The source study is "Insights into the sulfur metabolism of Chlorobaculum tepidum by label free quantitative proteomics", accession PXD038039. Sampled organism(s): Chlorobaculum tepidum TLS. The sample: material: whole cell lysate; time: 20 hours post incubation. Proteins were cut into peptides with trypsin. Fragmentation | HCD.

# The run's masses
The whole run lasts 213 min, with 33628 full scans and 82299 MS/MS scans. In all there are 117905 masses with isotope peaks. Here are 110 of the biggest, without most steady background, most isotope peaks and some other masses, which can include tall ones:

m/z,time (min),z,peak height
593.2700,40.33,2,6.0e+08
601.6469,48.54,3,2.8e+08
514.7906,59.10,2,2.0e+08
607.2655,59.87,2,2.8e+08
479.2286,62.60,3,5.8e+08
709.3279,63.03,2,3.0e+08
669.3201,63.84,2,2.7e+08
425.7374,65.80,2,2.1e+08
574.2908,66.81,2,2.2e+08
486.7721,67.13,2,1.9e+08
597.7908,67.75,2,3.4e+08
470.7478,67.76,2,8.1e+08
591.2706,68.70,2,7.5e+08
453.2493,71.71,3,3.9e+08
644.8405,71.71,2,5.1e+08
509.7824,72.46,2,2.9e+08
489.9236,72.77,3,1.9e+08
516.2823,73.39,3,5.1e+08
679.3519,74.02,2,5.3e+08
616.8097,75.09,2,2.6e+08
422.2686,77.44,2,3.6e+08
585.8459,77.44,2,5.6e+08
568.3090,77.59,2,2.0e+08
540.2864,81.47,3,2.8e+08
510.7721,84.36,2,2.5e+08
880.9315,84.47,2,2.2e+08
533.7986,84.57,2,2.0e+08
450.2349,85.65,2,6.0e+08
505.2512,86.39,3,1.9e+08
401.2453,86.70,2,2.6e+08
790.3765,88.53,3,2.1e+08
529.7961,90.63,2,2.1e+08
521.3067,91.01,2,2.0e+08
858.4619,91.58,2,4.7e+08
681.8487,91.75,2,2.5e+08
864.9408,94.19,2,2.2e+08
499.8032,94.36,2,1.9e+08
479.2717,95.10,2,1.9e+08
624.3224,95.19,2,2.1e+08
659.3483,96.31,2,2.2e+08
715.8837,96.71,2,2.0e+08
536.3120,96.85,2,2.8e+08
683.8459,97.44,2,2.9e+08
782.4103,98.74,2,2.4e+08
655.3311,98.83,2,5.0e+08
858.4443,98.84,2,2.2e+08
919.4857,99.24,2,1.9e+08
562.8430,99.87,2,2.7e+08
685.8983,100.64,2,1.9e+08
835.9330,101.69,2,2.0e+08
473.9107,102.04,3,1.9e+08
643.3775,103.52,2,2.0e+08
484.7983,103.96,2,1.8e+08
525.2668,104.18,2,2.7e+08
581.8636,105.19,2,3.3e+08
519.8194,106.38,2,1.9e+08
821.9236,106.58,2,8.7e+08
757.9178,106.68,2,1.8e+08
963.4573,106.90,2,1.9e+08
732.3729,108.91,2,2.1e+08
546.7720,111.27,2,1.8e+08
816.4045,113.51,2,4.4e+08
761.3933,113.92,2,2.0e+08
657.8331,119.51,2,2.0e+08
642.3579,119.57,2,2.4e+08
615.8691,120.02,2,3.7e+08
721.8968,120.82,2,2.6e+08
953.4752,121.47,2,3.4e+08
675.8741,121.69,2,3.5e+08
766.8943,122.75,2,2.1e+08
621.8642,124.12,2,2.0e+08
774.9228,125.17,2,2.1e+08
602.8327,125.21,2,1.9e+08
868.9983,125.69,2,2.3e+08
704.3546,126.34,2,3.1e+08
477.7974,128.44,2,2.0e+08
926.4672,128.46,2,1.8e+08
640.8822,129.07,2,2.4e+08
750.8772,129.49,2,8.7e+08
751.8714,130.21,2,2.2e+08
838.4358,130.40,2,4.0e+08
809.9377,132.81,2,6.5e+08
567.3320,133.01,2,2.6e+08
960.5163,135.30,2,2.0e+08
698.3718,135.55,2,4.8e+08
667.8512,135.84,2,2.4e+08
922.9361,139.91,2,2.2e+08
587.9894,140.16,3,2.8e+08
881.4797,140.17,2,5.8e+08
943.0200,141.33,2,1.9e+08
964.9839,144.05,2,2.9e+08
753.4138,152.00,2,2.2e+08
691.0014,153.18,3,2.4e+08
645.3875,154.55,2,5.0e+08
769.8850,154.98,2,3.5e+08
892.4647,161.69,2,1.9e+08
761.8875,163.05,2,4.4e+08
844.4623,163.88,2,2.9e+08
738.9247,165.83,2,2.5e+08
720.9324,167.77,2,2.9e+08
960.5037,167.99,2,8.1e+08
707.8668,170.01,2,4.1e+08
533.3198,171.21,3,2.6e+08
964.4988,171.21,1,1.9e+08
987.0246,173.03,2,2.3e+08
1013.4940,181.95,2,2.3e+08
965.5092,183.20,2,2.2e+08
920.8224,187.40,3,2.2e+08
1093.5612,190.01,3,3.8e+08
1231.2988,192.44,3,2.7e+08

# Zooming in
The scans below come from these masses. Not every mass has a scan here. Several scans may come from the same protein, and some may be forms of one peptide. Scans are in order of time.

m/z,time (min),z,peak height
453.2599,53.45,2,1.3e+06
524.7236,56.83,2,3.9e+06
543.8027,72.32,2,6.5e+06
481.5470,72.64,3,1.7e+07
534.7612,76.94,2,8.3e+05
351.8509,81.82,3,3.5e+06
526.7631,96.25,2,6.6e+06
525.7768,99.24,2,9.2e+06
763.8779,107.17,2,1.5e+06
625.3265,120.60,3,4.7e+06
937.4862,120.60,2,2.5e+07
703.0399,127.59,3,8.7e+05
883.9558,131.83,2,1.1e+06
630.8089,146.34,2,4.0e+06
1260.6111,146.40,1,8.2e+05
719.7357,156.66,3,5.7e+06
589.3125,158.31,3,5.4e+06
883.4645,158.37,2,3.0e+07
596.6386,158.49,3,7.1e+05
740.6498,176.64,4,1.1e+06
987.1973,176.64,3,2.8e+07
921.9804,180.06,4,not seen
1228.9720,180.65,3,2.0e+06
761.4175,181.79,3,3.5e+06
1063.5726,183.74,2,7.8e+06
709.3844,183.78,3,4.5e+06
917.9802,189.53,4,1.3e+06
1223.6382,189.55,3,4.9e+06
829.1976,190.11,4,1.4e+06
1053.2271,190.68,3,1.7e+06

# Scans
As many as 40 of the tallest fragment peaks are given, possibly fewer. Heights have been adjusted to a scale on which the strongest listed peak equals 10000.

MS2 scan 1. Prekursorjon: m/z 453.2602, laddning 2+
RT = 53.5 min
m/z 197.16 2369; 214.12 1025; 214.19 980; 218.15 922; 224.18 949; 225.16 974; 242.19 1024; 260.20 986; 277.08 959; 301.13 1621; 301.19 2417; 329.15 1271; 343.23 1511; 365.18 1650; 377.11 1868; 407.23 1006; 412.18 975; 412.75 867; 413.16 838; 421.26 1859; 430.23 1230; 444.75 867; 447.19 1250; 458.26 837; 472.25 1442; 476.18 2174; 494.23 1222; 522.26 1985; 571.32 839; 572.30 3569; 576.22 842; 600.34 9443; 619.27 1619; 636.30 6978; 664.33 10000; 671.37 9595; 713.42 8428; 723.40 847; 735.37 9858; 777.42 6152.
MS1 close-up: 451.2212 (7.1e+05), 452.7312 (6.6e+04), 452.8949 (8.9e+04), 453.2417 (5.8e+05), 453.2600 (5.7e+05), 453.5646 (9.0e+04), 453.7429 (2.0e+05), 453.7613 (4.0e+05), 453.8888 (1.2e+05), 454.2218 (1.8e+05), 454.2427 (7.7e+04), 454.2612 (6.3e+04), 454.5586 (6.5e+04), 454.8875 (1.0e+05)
ID: KLGLEM[+15.9949]AK
P(correct): 99%
Other contenders: none close
Source protein: Carbamoyl-phosphate synthase, medium subunit (carB1, Q8KBW0)
Assignments: 218.15: y2 | 365.18: y3 | 494.23: y4 | 664.33: y6 | 777.42: y7 | 242.19: b2 | 301.19: y3-64 | 430.23: y4-64 | 600.34: y6-64 | 713.42: y7-64 | 224.18: b2-18 | 225.16: b2-17 | 214.19: a2 | 421.26: precursor-64(2+) | 444.75: precursor-17(2+) | 447.19: GLEM[+15.9949] internal
Looks chimeric with: AVVNDM[+15.9949]IK, 2+, precursor 453.24. Ions: 260.20: y2 | 407.23: y3 | 522.26: y4 | 636.30: y5 | 735.37: y6

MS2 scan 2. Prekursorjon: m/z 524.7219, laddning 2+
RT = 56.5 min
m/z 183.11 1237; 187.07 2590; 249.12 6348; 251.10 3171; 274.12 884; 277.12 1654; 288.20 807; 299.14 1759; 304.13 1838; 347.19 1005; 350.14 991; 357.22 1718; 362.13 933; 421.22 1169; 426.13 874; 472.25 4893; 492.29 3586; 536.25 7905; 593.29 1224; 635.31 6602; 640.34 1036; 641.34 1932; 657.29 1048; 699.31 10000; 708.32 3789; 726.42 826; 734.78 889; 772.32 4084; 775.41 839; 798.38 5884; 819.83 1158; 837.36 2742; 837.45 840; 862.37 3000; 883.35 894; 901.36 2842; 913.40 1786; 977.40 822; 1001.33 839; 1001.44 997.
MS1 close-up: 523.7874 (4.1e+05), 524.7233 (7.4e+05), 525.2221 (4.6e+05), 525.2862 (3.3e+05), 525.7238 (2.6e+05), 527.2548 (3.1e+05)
ID: ADYYDM[+15.9949]VR
P(correct): 99%
Other contenders: none close
Source protein: Carbamoyl-phosphate synthase, medium subunit (carB1, Q8KBW0)
Assignments: 421.22: y3 | 536.25: y4 | 699.31: y5 | 862.37: y6 | 977.40: y7 | 187.07: b2 | 350.14: b3 | 357.22: y3-64 | 472.25: y4-64 | 635.31: y5-64 | 798.38: y6-64 | 913.40: y7-64 | 426.13: YDM[+15.9949] internal
Looks chimeric with: FEDYM[+15.9949]AEK, 2+, precursor 524.72. Ions: 277.12: b2 | 347.19: y3 | 657.29: y5 | 772.32: y6 | 901.36: y7

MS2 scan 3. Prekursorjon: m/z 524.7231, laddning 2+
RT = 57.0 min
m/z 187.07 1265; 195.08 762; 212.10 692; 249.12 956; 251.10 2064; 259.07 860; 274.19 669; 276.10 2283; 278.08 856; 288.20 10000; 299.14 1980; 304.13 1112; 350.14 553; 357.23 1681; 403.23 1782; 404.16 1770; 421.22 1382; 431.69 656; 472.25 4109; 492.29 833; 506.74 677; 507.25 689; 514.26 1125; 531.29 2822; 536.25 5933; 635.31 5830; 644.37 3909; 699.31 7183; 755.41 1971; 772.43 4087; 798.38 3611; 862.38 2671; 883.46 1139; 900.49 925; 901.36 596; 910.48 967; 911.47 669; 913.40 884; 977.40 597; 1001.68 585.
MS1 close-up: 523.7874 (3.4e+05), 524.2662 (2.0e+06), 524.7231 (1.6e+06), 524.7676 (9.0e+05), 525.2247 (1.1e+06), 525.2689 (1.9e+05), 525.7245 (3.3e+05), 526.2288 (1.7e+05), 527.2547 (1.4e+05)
The same precursor as scan 2. Recurring here: scan 2's b2, b3, y3, y4, y5, y6 and y7.
ID: ADYYDM[+15.9949]VR
P(correct): 99%
Other contenders: none close
Source protein: Carbamoyl-phosphate synthase, medium subunit (carB1, Q8KBW0)
Assignments: 274.19: y2 | 421.22: y3 | 536.25: y4 | 699.31: y5 | 862.38: y6 | 431.69: y6(2+) | 977.40: y7 | 187.07: b2 | 350.14: b3 | 357.23: y3-64 | 472.25: y4-64 | 635.31: y5-64 | 798.38: y6-64 | 913.40: y7-64
Looks chimeric with: M[+15.9949]QQLQDLR, 2+, precursor 524.27. Ions: 276.10: b2 | 288.20: y2 | 403.23: y3 | 404.16: b3 | 531.29: y4 | 644.37: y5 | 772.43: y6 | 900.49: y7

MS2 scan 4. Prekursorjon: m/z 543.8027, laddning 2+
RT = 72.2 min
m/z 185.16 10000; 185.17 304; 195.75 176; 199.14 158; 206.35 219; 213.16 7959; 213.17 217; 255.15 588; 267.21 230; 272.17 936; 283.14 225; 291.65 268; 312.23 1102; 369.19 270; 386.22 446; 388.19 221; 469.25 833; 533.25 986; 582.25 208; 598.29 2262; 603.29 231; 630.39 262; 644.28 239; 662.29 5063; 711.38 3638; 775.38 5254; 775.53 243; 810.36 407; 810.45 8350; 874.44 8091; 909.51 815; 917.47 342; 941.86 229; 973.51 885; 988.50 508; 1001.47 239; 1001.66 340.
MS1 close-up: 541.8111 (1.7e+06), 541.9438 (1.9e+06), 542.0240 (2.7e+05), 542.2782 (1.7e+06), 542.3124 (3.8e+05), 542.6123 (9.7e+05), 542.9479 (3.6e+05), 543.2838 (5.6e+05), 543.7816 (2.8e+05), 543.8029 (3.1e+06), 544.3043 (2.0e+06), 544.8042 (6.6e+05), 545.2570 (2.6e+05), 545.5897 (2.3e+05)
ID: IVVIEM[+15.9949]NPR
P(correct): 99%
Other contenders: none close
Source protein: Carbamoyl-phosphate synthase, medium subunit (carB1, Q8KBW0)
Assignments: 272.17: y2 | 386.22: y3 | 533.25: y4 | 662.29: y5 | 775.38: y6 | 388.19: y6(2+) | 874.44: y7 | 973.51: y8 | 213.16: b2 | 312.23: b3 | 255.15: y2-17 | 369.19: y3-17 | 469.25: y4-64 | 598.29: y5-64 | 644.28: y5-18 | 711.38: y6-64 | 810.45: y7-64 | 909.51: y8-64 | 185.16: a2 | 199.14: VV internal

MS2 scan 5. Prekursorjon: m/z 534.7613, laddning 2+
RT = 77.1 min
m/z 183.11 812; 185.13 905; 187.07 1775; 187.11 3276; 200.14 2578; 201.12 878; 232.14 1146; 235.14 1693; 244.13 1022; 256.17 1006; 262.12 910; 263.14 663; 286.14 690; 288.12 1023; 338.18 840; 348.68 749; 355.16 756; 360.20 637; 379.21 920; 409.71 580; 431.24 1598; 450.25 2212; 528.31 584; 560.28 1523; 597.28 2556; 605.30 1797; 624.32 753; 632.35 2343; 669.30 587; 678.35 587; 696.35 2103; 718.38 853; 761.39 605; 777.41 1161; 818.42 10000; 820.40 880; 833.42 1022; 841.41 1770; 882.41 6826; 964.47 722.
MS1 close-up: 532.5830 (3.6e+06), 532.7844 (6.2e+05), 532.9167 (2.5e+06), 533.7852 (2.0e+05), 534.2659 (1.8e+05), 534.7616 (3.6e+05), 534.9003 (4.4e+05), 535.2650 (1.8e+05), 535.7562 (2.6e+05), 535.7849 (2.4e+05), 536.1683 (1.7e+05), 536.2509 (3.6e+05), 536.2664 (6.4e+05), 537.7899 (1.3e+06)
ID: SVGEVM[+15.9949]AFGR
P(correct): 99%
Other contenders: none close
Source protein: Carbamoyl-phosphate synthase, medium subunit (carB1, Q8KBW0)
Assignments: 232.14: y2 | 379.21: y3 | 450.25: y4 | 597.28: y5 | 696.35: y6 | 348.68: y6(2+) | 882.41: y8 | 187.11: b2 | 244.13: b3 | 632.35: y6-64 | 761.39: y7-64 | 818.42: y8-64 | 355.16: b4-18 | 286.14: VGE internal

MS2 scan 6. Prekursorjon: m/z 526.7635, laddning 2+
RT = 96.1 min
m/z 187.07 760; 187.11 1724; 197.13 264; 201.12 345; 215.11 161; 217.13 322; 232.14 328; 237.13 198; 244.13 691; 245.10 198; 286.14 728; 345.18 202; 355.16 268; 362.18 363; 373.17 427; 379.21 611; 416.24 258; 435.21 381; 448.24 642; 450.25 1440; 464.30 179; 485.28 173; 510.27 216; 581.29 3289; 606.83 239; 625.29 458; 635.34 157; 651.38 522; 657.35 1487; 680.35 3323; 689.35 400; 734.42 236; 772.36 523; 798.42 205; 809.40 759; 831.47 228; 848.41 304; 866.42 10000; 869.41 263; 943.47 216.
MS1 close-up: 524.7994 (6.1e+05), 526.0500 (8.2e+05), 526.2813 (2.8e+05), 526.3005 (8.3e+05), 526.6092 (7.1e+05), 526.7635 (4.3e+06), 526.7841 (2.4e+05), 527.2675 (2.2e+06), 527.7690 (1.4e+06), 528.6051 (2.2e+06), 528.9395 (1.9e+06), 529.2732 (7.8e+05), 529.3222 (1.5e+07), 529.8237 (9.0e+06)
Against scan 5, this peptide measures about 16.00 Da lighter. The peaks in common include that scan's b2, b3, y2, y3 and y4. Moved by the same mass: that scan's y5 to 581.29, y6 to 680.35, y8 to 866.42.
ID: SVGEVMAFGR
P(correct): 99%
Other contenders: none close
Source protein: Carbamoyl-phosphate synthase, medium subunit (carB1, Q8KBW0)
Assignments: 232.14: y2 | 379.21: y3 | 450.25: y4 | 581.29: y5 | 680.35: y6 | 809.40: y7 | 866.42: y8 | 187.11: b2 | 244.13: b3 | 373.17: b4 | 215.11: y2-17 | 362.18: y3-17 | 848.41: y8-18 | 355.16: b4-18 | 345.18: a4 | 187.07: GE internal | 286.14: VGE internal

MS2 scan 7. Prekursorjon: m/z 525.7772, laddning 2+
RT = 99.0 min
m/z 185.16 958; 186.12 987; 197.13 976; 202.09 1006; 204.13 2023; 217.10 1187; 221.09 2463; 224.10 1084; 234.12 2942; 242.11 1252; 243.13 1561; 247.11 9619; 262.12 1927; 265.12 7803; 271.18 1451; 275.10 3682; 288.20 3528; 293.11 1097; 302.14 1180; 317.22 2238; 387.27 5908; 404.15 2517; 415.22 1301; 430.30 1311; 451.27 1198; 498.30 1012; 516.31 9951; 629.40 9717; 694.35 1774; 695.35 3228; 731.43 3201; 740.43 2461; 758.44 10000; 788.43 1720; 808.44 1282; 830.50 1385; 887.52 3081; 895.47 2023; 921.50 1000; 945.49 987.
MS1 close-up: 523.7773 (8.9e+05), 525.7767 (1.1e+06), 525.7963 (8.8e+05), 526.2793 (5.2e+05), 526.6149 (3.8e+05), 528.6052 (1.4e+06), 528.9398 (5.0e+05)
ID: EYELEVIR
P(correct): 99%
Other contenders: none close
Source protein: Carbamoyl-phosphate synthase, medium subunit (carB1, Q8KBW0)
Assignments: 288.20: y2 | 387.27: y3 | 516.31: y4 | 629.40: y5 | 758.44: y6 | 921.50: y7 | 293.11: b2 | 271.18: y2-17 | 498.30: y4-18 | 740.43: y6-18 | 275.10: b2-18 | 404.15: b3-18 | 265.12: a2 | 243.13: EL internal
Looks chimeric with: YGVDSVIIGK, 2+, precursor 525.80. Ions: 204.13: y2 | 221.09: b2 | 317.22: y3 | 430.30: y4 | 731.43: y7 | 830.50: y8 | 887.52: y9

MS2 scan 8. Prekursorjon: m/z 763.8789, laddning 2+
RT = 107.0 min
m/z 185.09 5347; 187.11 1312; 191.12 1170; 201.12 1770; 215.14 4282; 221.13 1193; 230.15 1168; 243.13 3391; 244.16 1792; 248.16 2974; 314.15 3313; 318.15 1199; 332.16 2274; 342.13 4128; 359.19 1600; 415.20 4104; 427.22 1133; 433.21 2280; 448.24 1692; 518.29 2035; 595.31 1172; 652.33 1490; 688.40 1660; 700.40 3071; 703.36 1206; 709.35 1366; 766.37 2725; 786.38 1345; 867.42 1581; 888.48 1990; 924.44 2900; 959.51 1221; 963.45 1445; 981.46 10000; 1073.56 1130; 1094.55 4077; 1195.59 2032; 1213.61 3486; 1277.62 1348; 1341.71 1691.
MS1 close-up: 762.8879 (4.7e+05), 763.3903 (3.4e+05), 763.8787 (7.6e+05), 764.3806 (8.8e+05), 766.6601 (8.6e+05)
ID: PSFTLGGTGGGFAETK
P(correct): 99%
Other contenders: none close
Source protein: Carbamoyl-phosphate synthase, medium subunit (carB1, Q8KBW0)
Assignments: 248.16: y2 | 448.24: y4 | 595.31: y5 | 652.33: y6 | 709.35: y7 | 766.37: y8 | 867.42: y9 | 924.44: y10 | 981.46: y11 | 1094.55: y12 | 1195.59: y13 | 185.09: b2 | 332.16: b3 | 433.21: b4 | 230.15: y2-18 | 359.19: y3-18 | 963.45: y11-18 | 314.15: b3-18 | 415.20: b4-18 | 215.14: TL internal

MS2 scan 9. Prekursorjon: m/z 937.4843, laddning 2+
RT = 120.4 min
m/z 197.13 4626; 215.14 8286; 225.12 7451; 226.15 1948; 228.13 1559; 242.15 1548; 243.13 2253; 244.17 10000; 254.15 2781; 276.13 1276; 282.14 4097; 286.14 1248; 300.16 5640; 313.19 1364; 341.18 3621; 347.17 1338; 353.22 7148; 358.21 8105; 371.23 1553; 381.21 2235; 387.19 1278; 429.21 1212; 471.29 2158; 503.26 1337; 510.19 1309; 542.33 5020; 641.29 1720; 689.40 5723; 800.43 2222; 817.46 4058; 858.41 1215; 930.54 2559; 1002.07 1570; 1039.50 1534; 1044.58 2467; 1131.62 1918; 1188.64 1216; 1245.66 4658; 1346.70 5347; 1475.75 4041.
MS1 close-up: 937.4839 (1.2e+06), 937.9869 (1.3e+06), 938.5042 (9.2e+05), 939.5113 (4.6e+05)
ID: EIGVETGGSNIQFAINPK
P(correct): 99%
Other contenders: none close
Source protein: Carbamoyl-phosphate synthase, medium subunit (carB1, Q8KBW0)
Assignments: 244.17: y2 | 358.21: y3 | 471.29: y4 | 542.33: y5 | 689.40: y6 | 817.46: y7 | 930.54: y8 | 1044.58: y9 | 1131.62: y10 | 1188.64: y11 | 1245.66: y12 | 1346.70: y13 | 1475.75: y14 | 243.13: b2 | 300.16: b3 | 226.15: y2-18 | 341.18: y3-17 | 800.43: y7-17 | 225.12: b2-18 | 282.14: b3-18 | 381.21: b4-18 | 1039.50: b11-18 | 215.14: a2 | 228.13: NI internal | 242.15: IQ internal | 276.13: QF internal | 286.14: GVE internal | 347.17: QFA internal | 387.19: GVET internal | 503.26: NIQF internal

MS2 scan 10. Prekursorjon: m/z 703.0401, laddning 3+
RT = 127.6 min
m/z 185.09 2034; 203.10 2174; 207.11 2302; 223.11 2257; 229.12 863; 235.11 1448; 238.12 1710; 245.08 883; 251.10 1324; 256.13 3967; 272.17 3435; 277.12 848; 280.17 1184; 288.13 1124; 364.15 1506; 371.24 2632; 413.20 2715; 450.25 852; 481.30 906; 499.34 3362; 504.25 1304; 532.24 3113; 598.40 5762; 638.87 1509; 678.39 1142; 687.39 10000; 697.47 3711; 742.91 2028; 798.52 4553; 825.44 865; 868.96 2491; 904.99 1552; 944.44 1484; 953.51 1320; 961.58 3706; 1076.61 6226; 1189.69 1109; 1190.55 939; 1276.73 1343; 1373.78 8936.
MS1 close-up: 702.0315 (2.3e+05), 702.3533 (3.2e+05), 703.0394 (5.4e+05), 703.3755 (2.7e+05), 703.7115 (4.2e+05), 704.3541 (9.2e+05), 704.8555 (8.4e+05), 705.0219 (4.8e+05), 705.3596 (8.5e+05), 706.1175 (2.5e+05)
ID: TTPASFEPSIDYTVVKVPR
P(correct): 99%
Other contenders: none close
Source protein: Carbamoyl-phosphate synthase, medium subunit (carB1, Q8KBW0)
Assignments: 272.17: y2 | 371.24: y3 | 499.34: y4 | 598.40: y5 | 697.47: y6 | 798.52: y7 | 961.58: y8 | 481.30: y8(2+) | 1076.61: y9 | 1189.69: y10 | 1276.73: y11 | 638.87: y11(2+) | 1373.78: y12 | 687.39: y12(2+) | 825.44: y14(2+) | 868.96: y15(2+) | 203.10: b2 | 678.39: y12-18(2+) | 742.91: y13-18(2+) | 185.09: b2-18 | 207.11: SF-28 internal | 229.12: ID internal | 235.11: SF internal | 238.12: PAS-18 internal | 256.13: PAS internal | 277.12: FE internal | 364.15: SFE internal | 413.20: PSID internal | 532.24: PASFE internal

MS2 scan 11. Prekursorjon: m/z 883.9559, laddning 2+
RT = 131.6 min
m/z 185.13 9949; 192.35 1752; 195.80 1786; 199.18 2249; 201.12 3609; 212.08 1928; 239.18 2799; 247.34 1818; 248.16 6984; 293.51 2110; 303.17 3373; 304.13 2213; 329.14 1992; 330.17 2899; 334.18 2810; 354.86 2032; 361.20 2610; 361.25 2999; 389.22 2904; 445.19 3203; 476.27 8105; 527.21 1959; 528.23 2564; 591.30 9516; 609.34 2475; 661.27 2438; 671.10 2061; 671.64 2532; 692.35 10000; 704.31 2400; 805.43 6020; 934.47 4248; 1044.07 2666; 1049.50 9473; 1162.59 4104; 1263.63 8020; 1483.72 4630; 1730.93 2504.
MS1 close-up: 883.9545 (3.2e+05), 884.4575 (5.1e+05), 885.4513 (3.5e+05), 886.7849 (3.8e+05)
ID: LAVGYTLDEITN[+0.9840]DITK
P(correct): 99%
Other contenders: none close
Source protein: Carbamoyl-phosphate synthase, medium subunit (carB1, Q8KBW0)
Assignments: 248.16: y2 | 361.25: y3 | 476.27: y4 | 591.30: y5 | 692.35: y6 | 805.43: y7 | 934.47: y8 | 1049.50: y9 | 1162.59: y10 | 1263.63: y11 | 1483.72: y13 | 185.13: b2 | 330.17: TLD internal | 445.19: ITN[+0.9840]D internal

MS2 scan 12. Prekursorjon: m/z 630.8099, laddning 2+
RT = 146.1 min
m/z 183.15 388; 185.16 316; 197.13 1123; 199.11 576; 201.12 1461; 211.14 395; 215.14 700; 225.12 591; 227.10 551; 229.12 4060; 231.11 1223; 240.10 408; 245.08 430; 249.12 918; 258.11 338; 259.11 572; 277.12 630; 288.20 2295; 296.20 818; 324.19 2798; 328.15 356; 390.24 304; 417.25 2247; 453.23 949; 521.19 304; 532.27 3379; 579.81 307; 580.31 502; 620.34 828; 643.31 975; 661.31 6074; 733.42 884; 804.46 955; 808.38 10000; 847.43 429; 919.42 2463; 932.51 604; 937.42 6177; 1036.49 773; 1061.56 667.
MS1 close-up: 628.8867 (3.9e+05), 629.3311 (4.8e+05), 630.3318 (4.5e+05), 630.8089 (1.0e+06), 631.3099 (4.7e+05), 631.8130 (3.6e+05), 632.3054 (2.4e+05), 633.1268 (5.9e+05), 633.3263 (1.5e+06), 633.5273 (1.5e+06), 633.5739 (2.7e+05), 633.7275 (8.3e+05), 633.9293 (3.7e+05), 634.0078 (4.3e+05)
ID: [-17.0265]-QIVEFEDELR
P(correct): 99%
Other contenders: none close
Source protein: Carbamoyl-phosphate synthase, medium subunit (carB1, Q8KBW0)
Assignments: 288.20: y2 | 417.25: y3 | 532.27: y4 | 661.31: y5 | 808.38: y6 | 937.42: y7 | 1036.49: y8 | 225.12: b2 | 324.19: b3 | 453.23: b4 | 643.31: y5-18 | 919.42: y7-18 | 197.13: a2 | 296.20: a3 | 201.12: VE-28 internal | 229.12: VE internal | 245.08: ED internal | 249.12: EF-28 internal | 259.11: EF-18 internal | 277.12: EF internal | 521.19: EFED internal

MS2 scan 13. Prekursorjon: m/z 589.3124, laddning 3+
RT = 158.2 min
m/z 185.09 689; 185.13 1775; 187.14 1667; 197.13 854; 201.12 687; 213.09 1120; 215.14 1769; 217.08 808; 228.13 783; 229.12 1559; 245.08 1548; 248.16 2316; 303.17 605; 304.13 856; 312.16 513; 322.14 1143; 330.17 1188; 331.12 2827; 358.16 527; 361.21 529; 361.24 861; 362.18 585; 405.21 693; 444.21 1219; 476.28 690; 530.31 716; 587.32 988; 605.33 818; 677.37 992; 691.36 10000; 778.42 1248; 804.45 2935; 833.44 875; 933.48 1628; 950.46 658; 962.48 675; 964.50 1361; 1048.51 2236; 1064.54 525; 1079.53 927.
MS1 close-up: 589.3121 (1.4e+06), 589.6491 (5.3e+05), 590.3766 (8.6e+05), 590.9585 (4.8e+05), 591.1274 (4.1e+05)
Relative to scan 11, the neutral mass is about 0.98 Da lighter. The peaks in common include scan 11's b2, y2 and y3. Moved by the same mass: that scan's y6 to 691.36, y7 to 804.45, y8 to 933.48, y9 to 1048.51.
ID: LAVGYTLDEITNDITK
P(correct): 99%
Other contenders: none close
Source protein: Carbamoyl-phosphate synthase, medium subunit (carB1, Q8KBW0)
Assignments: 248.16: y2 | 361.24: y3 | 691.36: y6 | 804.45: y7 | 933.48: y8 | 1048.51: y9 | 185.13: b2 | 605.33: b6 | 833.44: b8 | 962.48: b9 | 587.32: b6-18 | 187.14: TL-28 internal | 197.13: TL-18 internal | 201.12: LD-28 internal | 215.14: TL internal | 217.08: DE-28 internal | 228.13: AVG internal | 229.12: LD internal | 245.08: DE internal | 304.13: GYT-18 internal | 312.16: TLD-18 internal | 322.14: GYT internal | 330.17: TLD internal | 331.12: TND internal | 358.16: LDE internal | 444.21: ITND internal

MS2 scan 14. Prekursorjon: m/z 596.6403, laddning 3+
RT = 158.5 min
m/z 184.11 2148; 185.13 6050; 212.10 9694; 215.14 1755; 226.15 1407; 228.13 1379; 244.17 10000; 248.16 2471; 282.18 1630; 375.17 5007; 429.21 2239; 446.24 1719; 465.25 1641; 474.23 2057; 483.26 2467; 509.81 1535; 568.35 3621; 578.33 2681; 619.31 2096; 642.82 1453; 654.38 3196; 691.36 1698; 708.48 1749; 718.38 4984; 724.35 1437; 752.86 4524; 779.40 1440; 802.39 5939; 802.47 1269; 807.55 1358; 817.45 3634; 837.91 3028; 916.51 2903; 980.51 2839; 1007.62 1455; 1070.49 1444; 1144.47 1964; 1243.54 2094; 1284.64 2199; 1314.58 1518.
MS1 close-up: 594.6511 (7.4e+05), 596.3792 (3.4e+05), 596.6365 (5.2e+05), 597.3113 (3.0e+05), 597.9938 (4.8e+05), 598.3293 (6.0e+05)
Against scan 13, this peptide measures about 21.98 Da heavier. The peaks in common include that scan's b2, y2 and y6. Moved by the same mass: scan 13's y9 to 1070.49.
ID: LAVGYTLDEITNDITK with a sodium ion in place of a proton (+21.982 Da) (unlocalised)
P(correct): 90%
Other contenders: none close
Source protein: Carbamoyl-phosphate synthase, medium subunit (carB1, Q8KBW0)
Assignments: 248.16: y2 | 691.36: y6 | 1070.49: y9 | 1284.64: y11 | 642.82: y11(2+) | 724.35: y12(2+) | 752.86: y13(2+) | 802.39: y14(2+) | 837.91: y15(2+) | 185.13: b2 | 228.13: AVG internal

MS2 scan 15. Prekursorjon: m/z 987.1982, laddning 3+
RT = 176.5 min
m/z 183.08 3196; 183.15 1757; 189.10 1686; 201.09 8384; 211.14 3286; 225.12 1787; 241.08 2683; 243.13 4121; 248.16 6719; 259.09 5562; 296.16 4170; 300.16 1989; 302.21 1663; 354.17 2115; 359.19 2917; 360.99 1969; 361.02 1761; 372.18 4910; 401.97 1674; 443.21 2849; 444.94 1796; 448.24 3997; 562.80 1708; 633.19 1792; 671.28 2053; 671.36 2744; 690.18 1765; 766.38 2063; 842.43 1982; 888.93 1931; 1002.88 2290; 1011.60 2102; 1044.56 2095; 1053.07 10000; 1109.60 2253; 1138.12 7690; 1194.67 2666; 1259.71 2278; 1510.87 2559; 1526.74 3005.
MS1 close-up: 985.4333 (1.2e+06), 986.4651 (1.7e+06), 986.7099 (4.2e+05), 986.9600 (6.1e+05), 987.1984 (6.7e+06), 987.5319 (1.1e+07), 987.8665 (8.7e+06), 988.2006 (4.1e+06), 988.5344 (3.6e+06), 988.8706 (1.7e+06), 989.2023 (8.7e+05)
Compared with scan 8, this peptide measures about 1432.83 Da heavier. Shared peaks include scan 8's y2, y4 and y8.
ID: EALEEIGLPIVIRPSFTLGGTGGGFAETK
P(correct): 90%
Other contenders: none close
Source protein: Carbamoyl-phosphate synthase, medium subunit (carB1, Q8KBW0)
Assignments: 248.16: y2 | 189.10: y3(2+) | 448.24: y4 | 766.38: y8 | 1526.74: y16 | 1053.07: y21(2+) | 1109.60: y22(2+) | 1138.12: y23(2+) | 1194.67: y24(2+) | 201.09: b2 | 443.21: b4 | 359.19: y3-18 | 1044.56: y21-17(2+) | 183.08: b2-18 | 296.16: b3-18 | 1259.71: b12-18 | 183.15: LP-28 internal | 211.14: LP internal | 225.12: LE-18 internal | 241.08: EE-18 internal | 243.13: LE internal | 259.09: EE internal | 300.16: EIG internal | 354.17: LEE-18 internal | 372.18: LEE internal

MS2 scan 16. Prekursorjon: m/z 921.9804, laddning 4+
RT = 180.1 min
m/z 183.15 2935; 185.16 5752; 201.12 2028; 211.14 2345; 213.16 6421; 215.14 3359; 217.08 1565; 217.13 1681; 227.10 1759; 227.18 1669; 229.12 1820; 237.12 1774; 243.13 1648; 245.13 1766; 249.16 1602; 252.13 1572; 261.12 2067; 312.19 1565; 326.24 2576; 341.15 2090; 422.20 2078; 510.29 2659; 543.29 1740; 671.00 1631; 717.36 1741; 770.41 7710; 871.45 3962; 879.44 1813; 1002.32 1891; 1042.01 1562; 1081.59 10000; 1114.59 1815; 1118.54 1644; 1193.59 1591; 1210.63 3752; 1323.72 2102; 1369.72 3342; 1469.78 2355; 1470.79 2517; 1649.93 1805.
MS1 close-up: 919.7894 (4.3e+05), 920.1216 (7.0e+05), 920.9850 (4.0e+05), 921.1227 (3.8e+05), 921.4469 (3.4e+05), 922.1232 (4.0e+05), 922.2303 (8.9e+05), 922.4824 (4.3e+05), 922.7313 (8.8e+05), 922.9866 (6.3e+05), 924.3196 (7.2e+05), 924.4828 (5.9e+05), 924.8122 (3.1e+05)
ID: VILVNSNPATIM[+15.9949]TDIELADATYIEPITPYYVTK
P(correct): 90%
Other contenders: none close
Source protein: Carbamoyl-phosphate synthase, medium subunit (carB1, Q8KBW0)
Assignments: 510.29: y4 | 770.41: y6 | 871.45: y7 | 1081.59: y9 | 1210.63: y10 | 1323.72: y11 | 213.16: b2 | 326.24: b3 | 185.16: a2 | 183.15: PI-28 internal | 201.12: VT internal | 211.14: PI internal | 215.14: TI internal | 217.08: TD internal | 227.10: EP internal | 227.18: IL internal | 229.12: DI internal | 243.13: IE internal | 261.12: PY internal | 312.19: PIT internal

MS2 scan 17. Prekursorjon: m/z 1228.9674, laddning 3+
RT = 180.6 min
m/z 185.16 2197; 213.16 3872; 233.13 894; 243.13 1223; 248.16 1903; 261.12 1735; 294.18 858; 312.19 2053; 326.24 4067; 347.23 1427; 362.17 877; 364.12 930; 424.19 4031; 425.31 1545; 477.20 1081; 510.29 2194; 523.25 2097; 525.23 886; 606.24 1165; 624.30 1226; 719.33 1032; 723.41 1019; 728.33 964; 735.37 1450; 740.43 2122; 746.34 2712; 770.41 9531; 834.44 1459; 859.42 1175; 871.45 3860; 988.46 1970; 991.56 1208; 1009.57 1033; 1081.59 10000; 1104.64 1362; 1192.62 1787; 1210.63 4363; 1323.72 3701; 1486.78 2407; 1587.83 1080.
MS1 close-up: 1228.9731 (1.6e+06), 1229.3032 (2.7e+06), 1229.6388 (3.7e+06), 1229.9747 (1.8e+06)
The same neutral mass as scan 16, at another charge. Shared peaks include that scan's b2, b3, y4, y6, y7, y9, y10 and y11.
ID: VILVNSNPATIM[+15.9949]TDIELADATYIEPITPYYVTK
P(correct): 90%
Other contenders: none close
Source protein: Carbamoyl-phosphate synthase, medium subunit (carB1, Q8KBW0)
Assignments: 248.16: y2 | 347.23: y3 | 510.29: y4 | 770.41: y6 | 871.45: y7 | 1081.59: y9 | 1210.63: y10 | 1323.72: y11 | 1486.78: y12 | 1587.83: y13 | 213.16: b2 | 326.24: b3 | 425.31: b4 | 740.43: b7 | 1009.57: b10 | 1192.62: y10-18 | 723.41: b7-17 | 991.56: b10-18 | 1104.64: b11-18 | 185.16: a2 | 233.13: PY-28 internal | 243.13: IE internal | 261.12: PY internal | 294.18: PIT-18 internal | 312.19: PIT internal | 362.17: TIM[+15.9949] internal | 364.12: M[+15.9949]TD internal | 424.19: PYY internal | 477.20: IM[+15.9949]TD internal | 523.25: PYYV internal | 525.23: TPYY internal | 624.30: PYYVT internal | 735.37: PITPYY internal

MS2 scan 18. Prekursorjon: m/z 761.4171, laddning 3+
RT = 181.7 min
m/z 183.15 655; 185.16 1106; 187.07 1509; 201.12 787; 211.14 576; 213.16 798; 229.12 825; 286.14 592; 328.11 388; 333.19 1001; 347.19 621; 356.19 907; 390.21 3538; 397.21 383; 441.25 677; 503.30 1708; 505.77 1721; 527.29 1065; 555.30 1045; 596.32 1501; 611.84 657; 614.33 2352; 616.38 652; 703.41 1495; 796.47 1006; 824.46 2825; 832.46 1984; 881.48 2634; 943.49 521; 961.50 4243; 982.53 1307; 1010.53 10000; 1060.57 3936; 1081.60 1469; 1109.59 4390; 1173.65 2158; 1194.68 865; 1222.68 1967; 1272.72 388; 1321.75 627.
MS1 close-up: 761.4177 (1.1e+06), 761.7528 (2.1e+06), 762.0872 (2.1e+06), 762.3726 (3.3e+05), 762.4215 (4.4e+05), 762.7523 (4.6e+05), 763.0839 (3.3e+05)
ID: RGLAESPIGEVLVEESLIGWK
P(correct): 99%
Other contenders: none close
Source protein: Carbamoyl-phosphate synthase, medium subunit (carB1, Q8KBW0)
Assignments: 333.19: y2 | 390.21: y3 | 503.30: y4 | 616.38: y5 | 703.41: y6 | 832.46: y7 | 961.50: y8 | 1060.57: y9 | 1173.65: y10 | 1272.72: y11 | 527.29: b5 | 614.33: b6 | 356.19: b7(2+) | 824.46: b8 | 881.48: b9 | 441.25: b9(2+) | 1010.53: b10 | 505.77: b10(2+) | 1109.59: b11 | 555.30: b11(2+) | 1222.68: b12 | 611.84: b12(2+) | 1321.75: b13 | 943.49: y8-18 | 596.32: b6-18 | 347.19: b7-18(2+) | 796.47: a8 | 982.53: a10 | 1081.60: a11 | 1194.68: a12 | 183.15: PI-28 internal | 185.16: VL-28 internal | 187.07: GE internal | 201.12: SL internal | 211.14: PI internal | 213.16: VL internal | 229.12: EV internal | 286.14: GEV internal | 397.21: PIGE internal

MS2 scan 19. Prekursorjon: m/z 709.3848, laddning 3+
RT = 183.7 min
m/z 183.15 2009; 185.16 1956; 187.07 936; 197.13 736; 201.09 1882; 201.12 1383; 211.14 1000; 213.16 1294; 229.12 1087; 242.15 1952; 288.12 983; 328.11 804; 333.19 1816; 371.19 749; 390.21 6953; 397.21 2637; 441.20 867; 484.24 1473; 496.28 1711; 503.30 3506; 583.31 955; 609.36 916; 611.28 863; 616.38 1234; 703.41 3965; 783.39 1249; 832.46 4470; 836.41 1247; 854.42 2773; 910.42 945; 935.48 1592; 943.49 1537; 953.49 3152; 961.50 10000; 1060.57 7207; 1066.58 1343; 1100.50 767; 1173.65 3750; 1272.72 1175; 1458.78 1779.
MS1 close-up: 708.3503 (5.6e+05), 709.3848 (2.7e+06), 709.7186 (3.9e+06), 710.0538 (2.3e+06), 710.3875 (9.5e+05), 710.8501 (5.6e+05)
Compared with scan 18, the neutral mass is about 156.10 Da lighter. Recurring here: scan 18's y4, y5, y6, y7, y8, y9, y10 and y11. Shifted by that mass: scan 18's b5 to 371.19 (b4 here), b10 to 854.42 (b9 here), b11 to 953.49 (b10 here), b12 to 1066.58 (b11 here).
ID: GLAESPIGEVLVEESLIGWK
P(correct): 99%
Other contenders: none close
Source protein: Carbamoyl-phosphate synthase, medium subunit (carB1, Q8KBW0)
Assignments: 333.19: y2 | 390.21: y3 | 503.30: y4 | 616.38: y5 | 703.41: y6 | 832.46: y7 | 961.50: y8 | 1060.57: y9 | 1173.65: y10 | 1272.72: y11 | 1458.78: y13 | 242.15: b3 | 371.19: b4 | 854.42: b9 | 953.49: b10 | 1066.58: b11 | 943.49: y8-18 | 836.41: b9-18 | 935.48: b10-18 | 183.15: PI-28 internal | 185.16: VL-28 internal | 187.07: GE internal | 201.09: AE internal | 201.12: SL internal | 211.14: PI internal | 213.16: VL internal | 229.12: EV internal | 288.12: AES internal | 397.21: PIGE internal | 496.28: PIGEV internal | 609.36: PIGEVL internal

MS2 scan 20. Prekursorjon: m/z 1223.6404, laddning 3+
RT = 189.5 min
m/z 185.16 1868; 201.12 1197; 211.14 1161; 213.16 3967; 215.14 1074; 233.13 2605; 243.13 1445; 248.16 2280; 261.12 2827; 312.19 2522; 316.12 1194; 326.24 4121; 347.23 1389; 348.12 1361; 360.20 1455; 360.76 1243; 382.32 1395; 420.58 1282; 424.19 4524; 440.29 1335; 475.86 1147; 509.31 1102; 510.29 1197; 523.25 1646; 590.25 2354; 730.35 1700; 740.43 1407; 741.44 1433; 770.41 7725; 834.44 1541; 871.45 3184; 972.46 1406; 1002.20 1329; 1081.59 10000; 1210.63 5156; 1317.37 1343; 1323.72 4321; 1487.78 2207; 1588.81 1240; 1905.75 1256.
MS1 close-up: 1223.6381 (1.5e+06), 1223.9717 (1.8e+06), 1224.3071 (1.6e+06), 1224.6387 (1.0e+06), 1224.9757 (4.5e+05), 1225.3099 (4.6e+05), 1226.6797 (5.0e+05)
Against scan 17, this peptide measures about 15.98 Da lighter. Shared peaks include that scan's y2, y3, y4, y6, y7, y9, y10 and y11.
ID: VILVNSNPATIMTDIELADATYIEPITPYYVTK
P(correct): 90%
Other contenders: none close
Source protein: Carbamoyl-phosphate synthase, medium subunit (carB1, Q8KBW0)
Assignments: 248.16: y2 | 347.23: y3 | 510.29: y4 | 770.41: y6 | 871.45: y7 | 1081.59: y9 | 1210.63: y10 | 1323.72: y11 | 213.16: b2 | 326.24: b3 | 740.43: b7 | 185.16: a2 | 201.12: VT internal | 211.14: PI internal | 215.14: TI internal | 233.13: PY-28 internal | 243.13: IE internal | 261.12: PY internal | 312.19: PIT internal | 316.12: NSN internal | 348.12: MTD internal | 424.19: PYY internal | 440.29: ILVN internal | 523.25: PYYV internal

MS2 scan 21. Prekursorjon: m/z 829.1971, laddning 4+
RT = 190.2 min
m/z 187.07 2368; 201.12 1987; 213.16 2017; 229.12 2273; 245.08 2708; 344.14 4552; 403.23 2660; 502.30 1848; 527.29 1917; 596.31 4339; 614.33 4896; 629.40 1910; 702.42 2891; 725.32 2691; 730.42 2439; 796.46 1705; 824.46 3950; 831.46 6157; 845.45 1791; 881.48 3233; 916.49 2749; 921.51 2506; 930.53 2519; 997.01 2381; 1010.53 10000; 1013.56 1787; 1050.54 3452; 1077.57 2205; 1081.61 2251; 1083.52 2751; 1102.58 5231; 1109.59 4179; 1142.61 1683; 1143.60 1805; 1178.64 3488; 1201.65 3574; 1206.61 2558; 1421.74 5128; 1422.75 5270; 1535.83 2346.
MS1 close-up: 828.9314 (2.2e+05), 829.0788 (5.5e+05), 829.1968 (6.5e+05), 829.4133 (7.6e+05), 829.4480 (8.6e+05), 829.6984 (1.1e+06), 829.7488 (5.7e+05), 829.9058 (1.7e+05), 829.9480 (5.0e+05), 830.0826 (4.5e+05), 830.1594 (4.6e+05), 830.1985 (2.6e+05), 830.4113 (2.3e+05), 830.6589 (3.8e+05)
Against scan 18, this peptide measures about 1031.53 Da heavier. Shared peaks include that scan's b5, b6, b8, b9, b10 and b11. Shifted by that mass: scan 18's y3 to 1421.74 (y11 here).
ID: RGLAESPIGEVLVEESLIGWKEYELEVIR
P(correct): 90%
Other contenders: none close
Source protein: Carbamoyl-phosphate synthase, medium subunit (carB1, Q8KBW0)
Assignments: 629.40: y5 | 921.51: y7 | 1050.54: y8 | 1178.64: y9 | 1421.74: y11 | 997.01: y16(2+) | 527.29: b5 | 614.33: b6 | 824.46: b8 | 881.48: b9 | 1010.53: b10 | 1109.59: b11 | 596.31: b6-18 | 796.46: a8 | 187.07: GE internal | 201.12: SL internal | 213.16: VL internal | 229.12: EV internal | 1422.75: y11+i
Looks chimeric with: QGSAFYAPATSVVEM[+15.9949]VESIVLDR, 3+, precursor 829.08. Ions: 403.23: y3 | 502.30: y4 | 702.42: y6 | 725.32: b7 | 831.46: y7 | 930.53: y8 | 1077.57: y9 | 1206.61: y10

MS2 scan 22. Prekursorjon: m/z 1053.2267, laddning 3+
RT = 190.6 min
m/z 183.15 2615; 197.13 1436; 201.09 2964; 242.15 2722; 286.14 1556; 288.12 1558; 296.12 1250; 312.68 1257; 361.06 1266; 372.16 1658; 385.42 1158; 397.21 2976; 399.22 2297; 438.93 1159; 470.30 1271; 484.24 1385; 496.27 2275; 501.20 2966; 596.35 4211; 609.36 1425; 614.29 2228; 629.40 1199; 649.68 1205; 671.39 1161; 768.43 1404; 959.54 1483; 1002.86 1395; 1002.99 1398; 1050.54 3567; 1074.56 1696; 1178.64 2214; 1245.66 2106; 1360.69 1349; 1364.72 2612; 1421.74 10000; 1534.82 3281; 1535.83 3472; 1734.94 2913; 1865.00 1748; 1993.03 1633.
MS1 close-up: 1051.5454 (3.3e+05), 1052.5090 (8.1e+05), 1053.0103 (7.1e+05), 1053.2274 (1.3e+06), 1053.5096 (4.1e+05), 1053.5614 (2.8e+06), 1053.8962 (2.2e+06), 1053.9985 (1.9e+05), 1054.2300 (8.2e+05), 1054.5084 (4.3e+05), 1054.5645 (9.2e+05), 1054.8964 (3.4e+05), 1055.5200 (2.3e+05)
Against scan 21, this peptide measures about 156.10 Da lighter. The peaks in common include scan 21's y5, y8, y9 and y11.
ID: GLAESPIGEVLVEESLIGWKEYELEVIR
P(correct): 90%
Other contenders: none close
Source protein: Carbamoyl-phosphate synthase, medium subunit (carB1, Q8KBW0)
Assignments: 629.40: y5 | 1050.54: y8 | 1178.64: y9 | 1364.72: y10 | 1421.74: y11 | 1534.82: y12 | 1734.94: y14 | 1993.03: y16 | 1245.66: y21(2+) | 242.15: b3 | 286.14: GEV internal | 288.12: AES internal | 397.21: PIGE internal | 399.22: IGEV internal | 496.27: PIGEV internal | 609.36: PIGEVL internal | 1535.83: y12+i

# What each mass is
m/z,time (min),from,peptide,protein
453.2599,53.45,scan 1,KLGLEM[+15.9949]AK,carB1
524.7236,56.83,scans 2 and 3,ADYYDM[+15.9949]VR,carB1
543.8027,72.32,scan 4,IVVIEM[+15.9949]NPR,carB1
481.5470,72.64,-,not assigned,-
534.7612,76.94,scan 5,SVGEVM[+15.9949]AFGR,carB1
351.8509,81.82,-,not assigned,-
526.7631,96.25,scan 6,SVGEVMAFGR,carB1
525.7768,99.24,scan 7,EYELEVIR,carB1
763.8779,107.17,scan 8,PSFTLGGTGGGFAETK,carB1
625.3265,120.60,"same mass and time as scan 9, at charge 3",EIGVETGGSNIQFAINPK,carB1
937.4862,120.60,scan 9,EIGVETGGSNIQFAINPK,carB1
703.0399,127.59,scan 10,TTPASFEPSIDYTVVKVPR,carB1
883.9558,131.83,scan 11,LAVGYTLDEITN[+0.9840]DITK,carB1
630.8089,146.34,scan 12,[-17.0265]-QIVEFEDELR,carB1
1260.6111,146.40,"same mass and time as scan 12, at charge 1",[-17.0265]-QIVEFEDELR,carB1
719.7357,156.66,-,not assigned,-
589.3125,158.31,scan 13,LAVGYTLDEITNDITK,carB1
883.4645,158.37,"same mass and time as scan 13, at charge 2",LAVGYTLDEITNDITK,carB1
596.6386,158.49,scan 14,"LAVGYTLDEITNDITK and a sodium ion in place of a proton (+21.982 Da), position not fixed by the fragments",carB1
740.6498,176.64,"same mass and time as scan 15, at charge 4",EALEEIGLPIVIRPSFTLGGTGGGFAETK,carB1
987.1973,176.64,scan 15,EALEEIGLPIVIRPSFTLGGTGGGFAETK,carB1
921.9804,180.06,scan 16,VILVNSNPATIM[+15.9949]TDIELADATYIEPITPYYVTK,carB1
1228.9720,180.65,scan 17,VILVNSNPATIM[+15.9949]TDIELADATYIEPITPYYVTK,carB1
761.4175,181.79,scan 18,RGLAESPIGEVLVEESLIGWK,carB1
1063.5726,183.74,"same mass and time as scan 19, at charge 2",GLAESPIGEVLVEESLIGWK,carB1
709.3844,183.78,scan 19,GLAESPIGEVLVEESLIGWK,carB1
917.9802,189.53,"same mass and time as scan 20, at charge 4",VILVNSNPATIMTDIELADATYIEPITPYYVTK,carB1
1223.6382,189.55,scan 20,VILVNSNPATIMTDIELADATYIEPITPYYVTK,carB1
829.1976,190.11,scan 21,RGLAESPIGEVLVEESLIGWKEYELEVIR,carB1
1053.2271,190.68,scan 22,GLAESPIGEVLVEESLIGWKEYELEVIR,carB1

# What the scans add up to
- Scans 1, 2, 3, 4, 5, 6, 7, 8, 9, 10, 11, 12, 13, 14, 15, 16, 17, 18, 19, 20, 21 and 22: 16 peptides of Carbamoyl-phosphate synthase, medium subunit (carB1, Q8KBW0). These scans cover residues 44-76, 138-145, 157-222, 274-291, 295-303, 326-360, 379-388 and 477-486 of its 494 residues.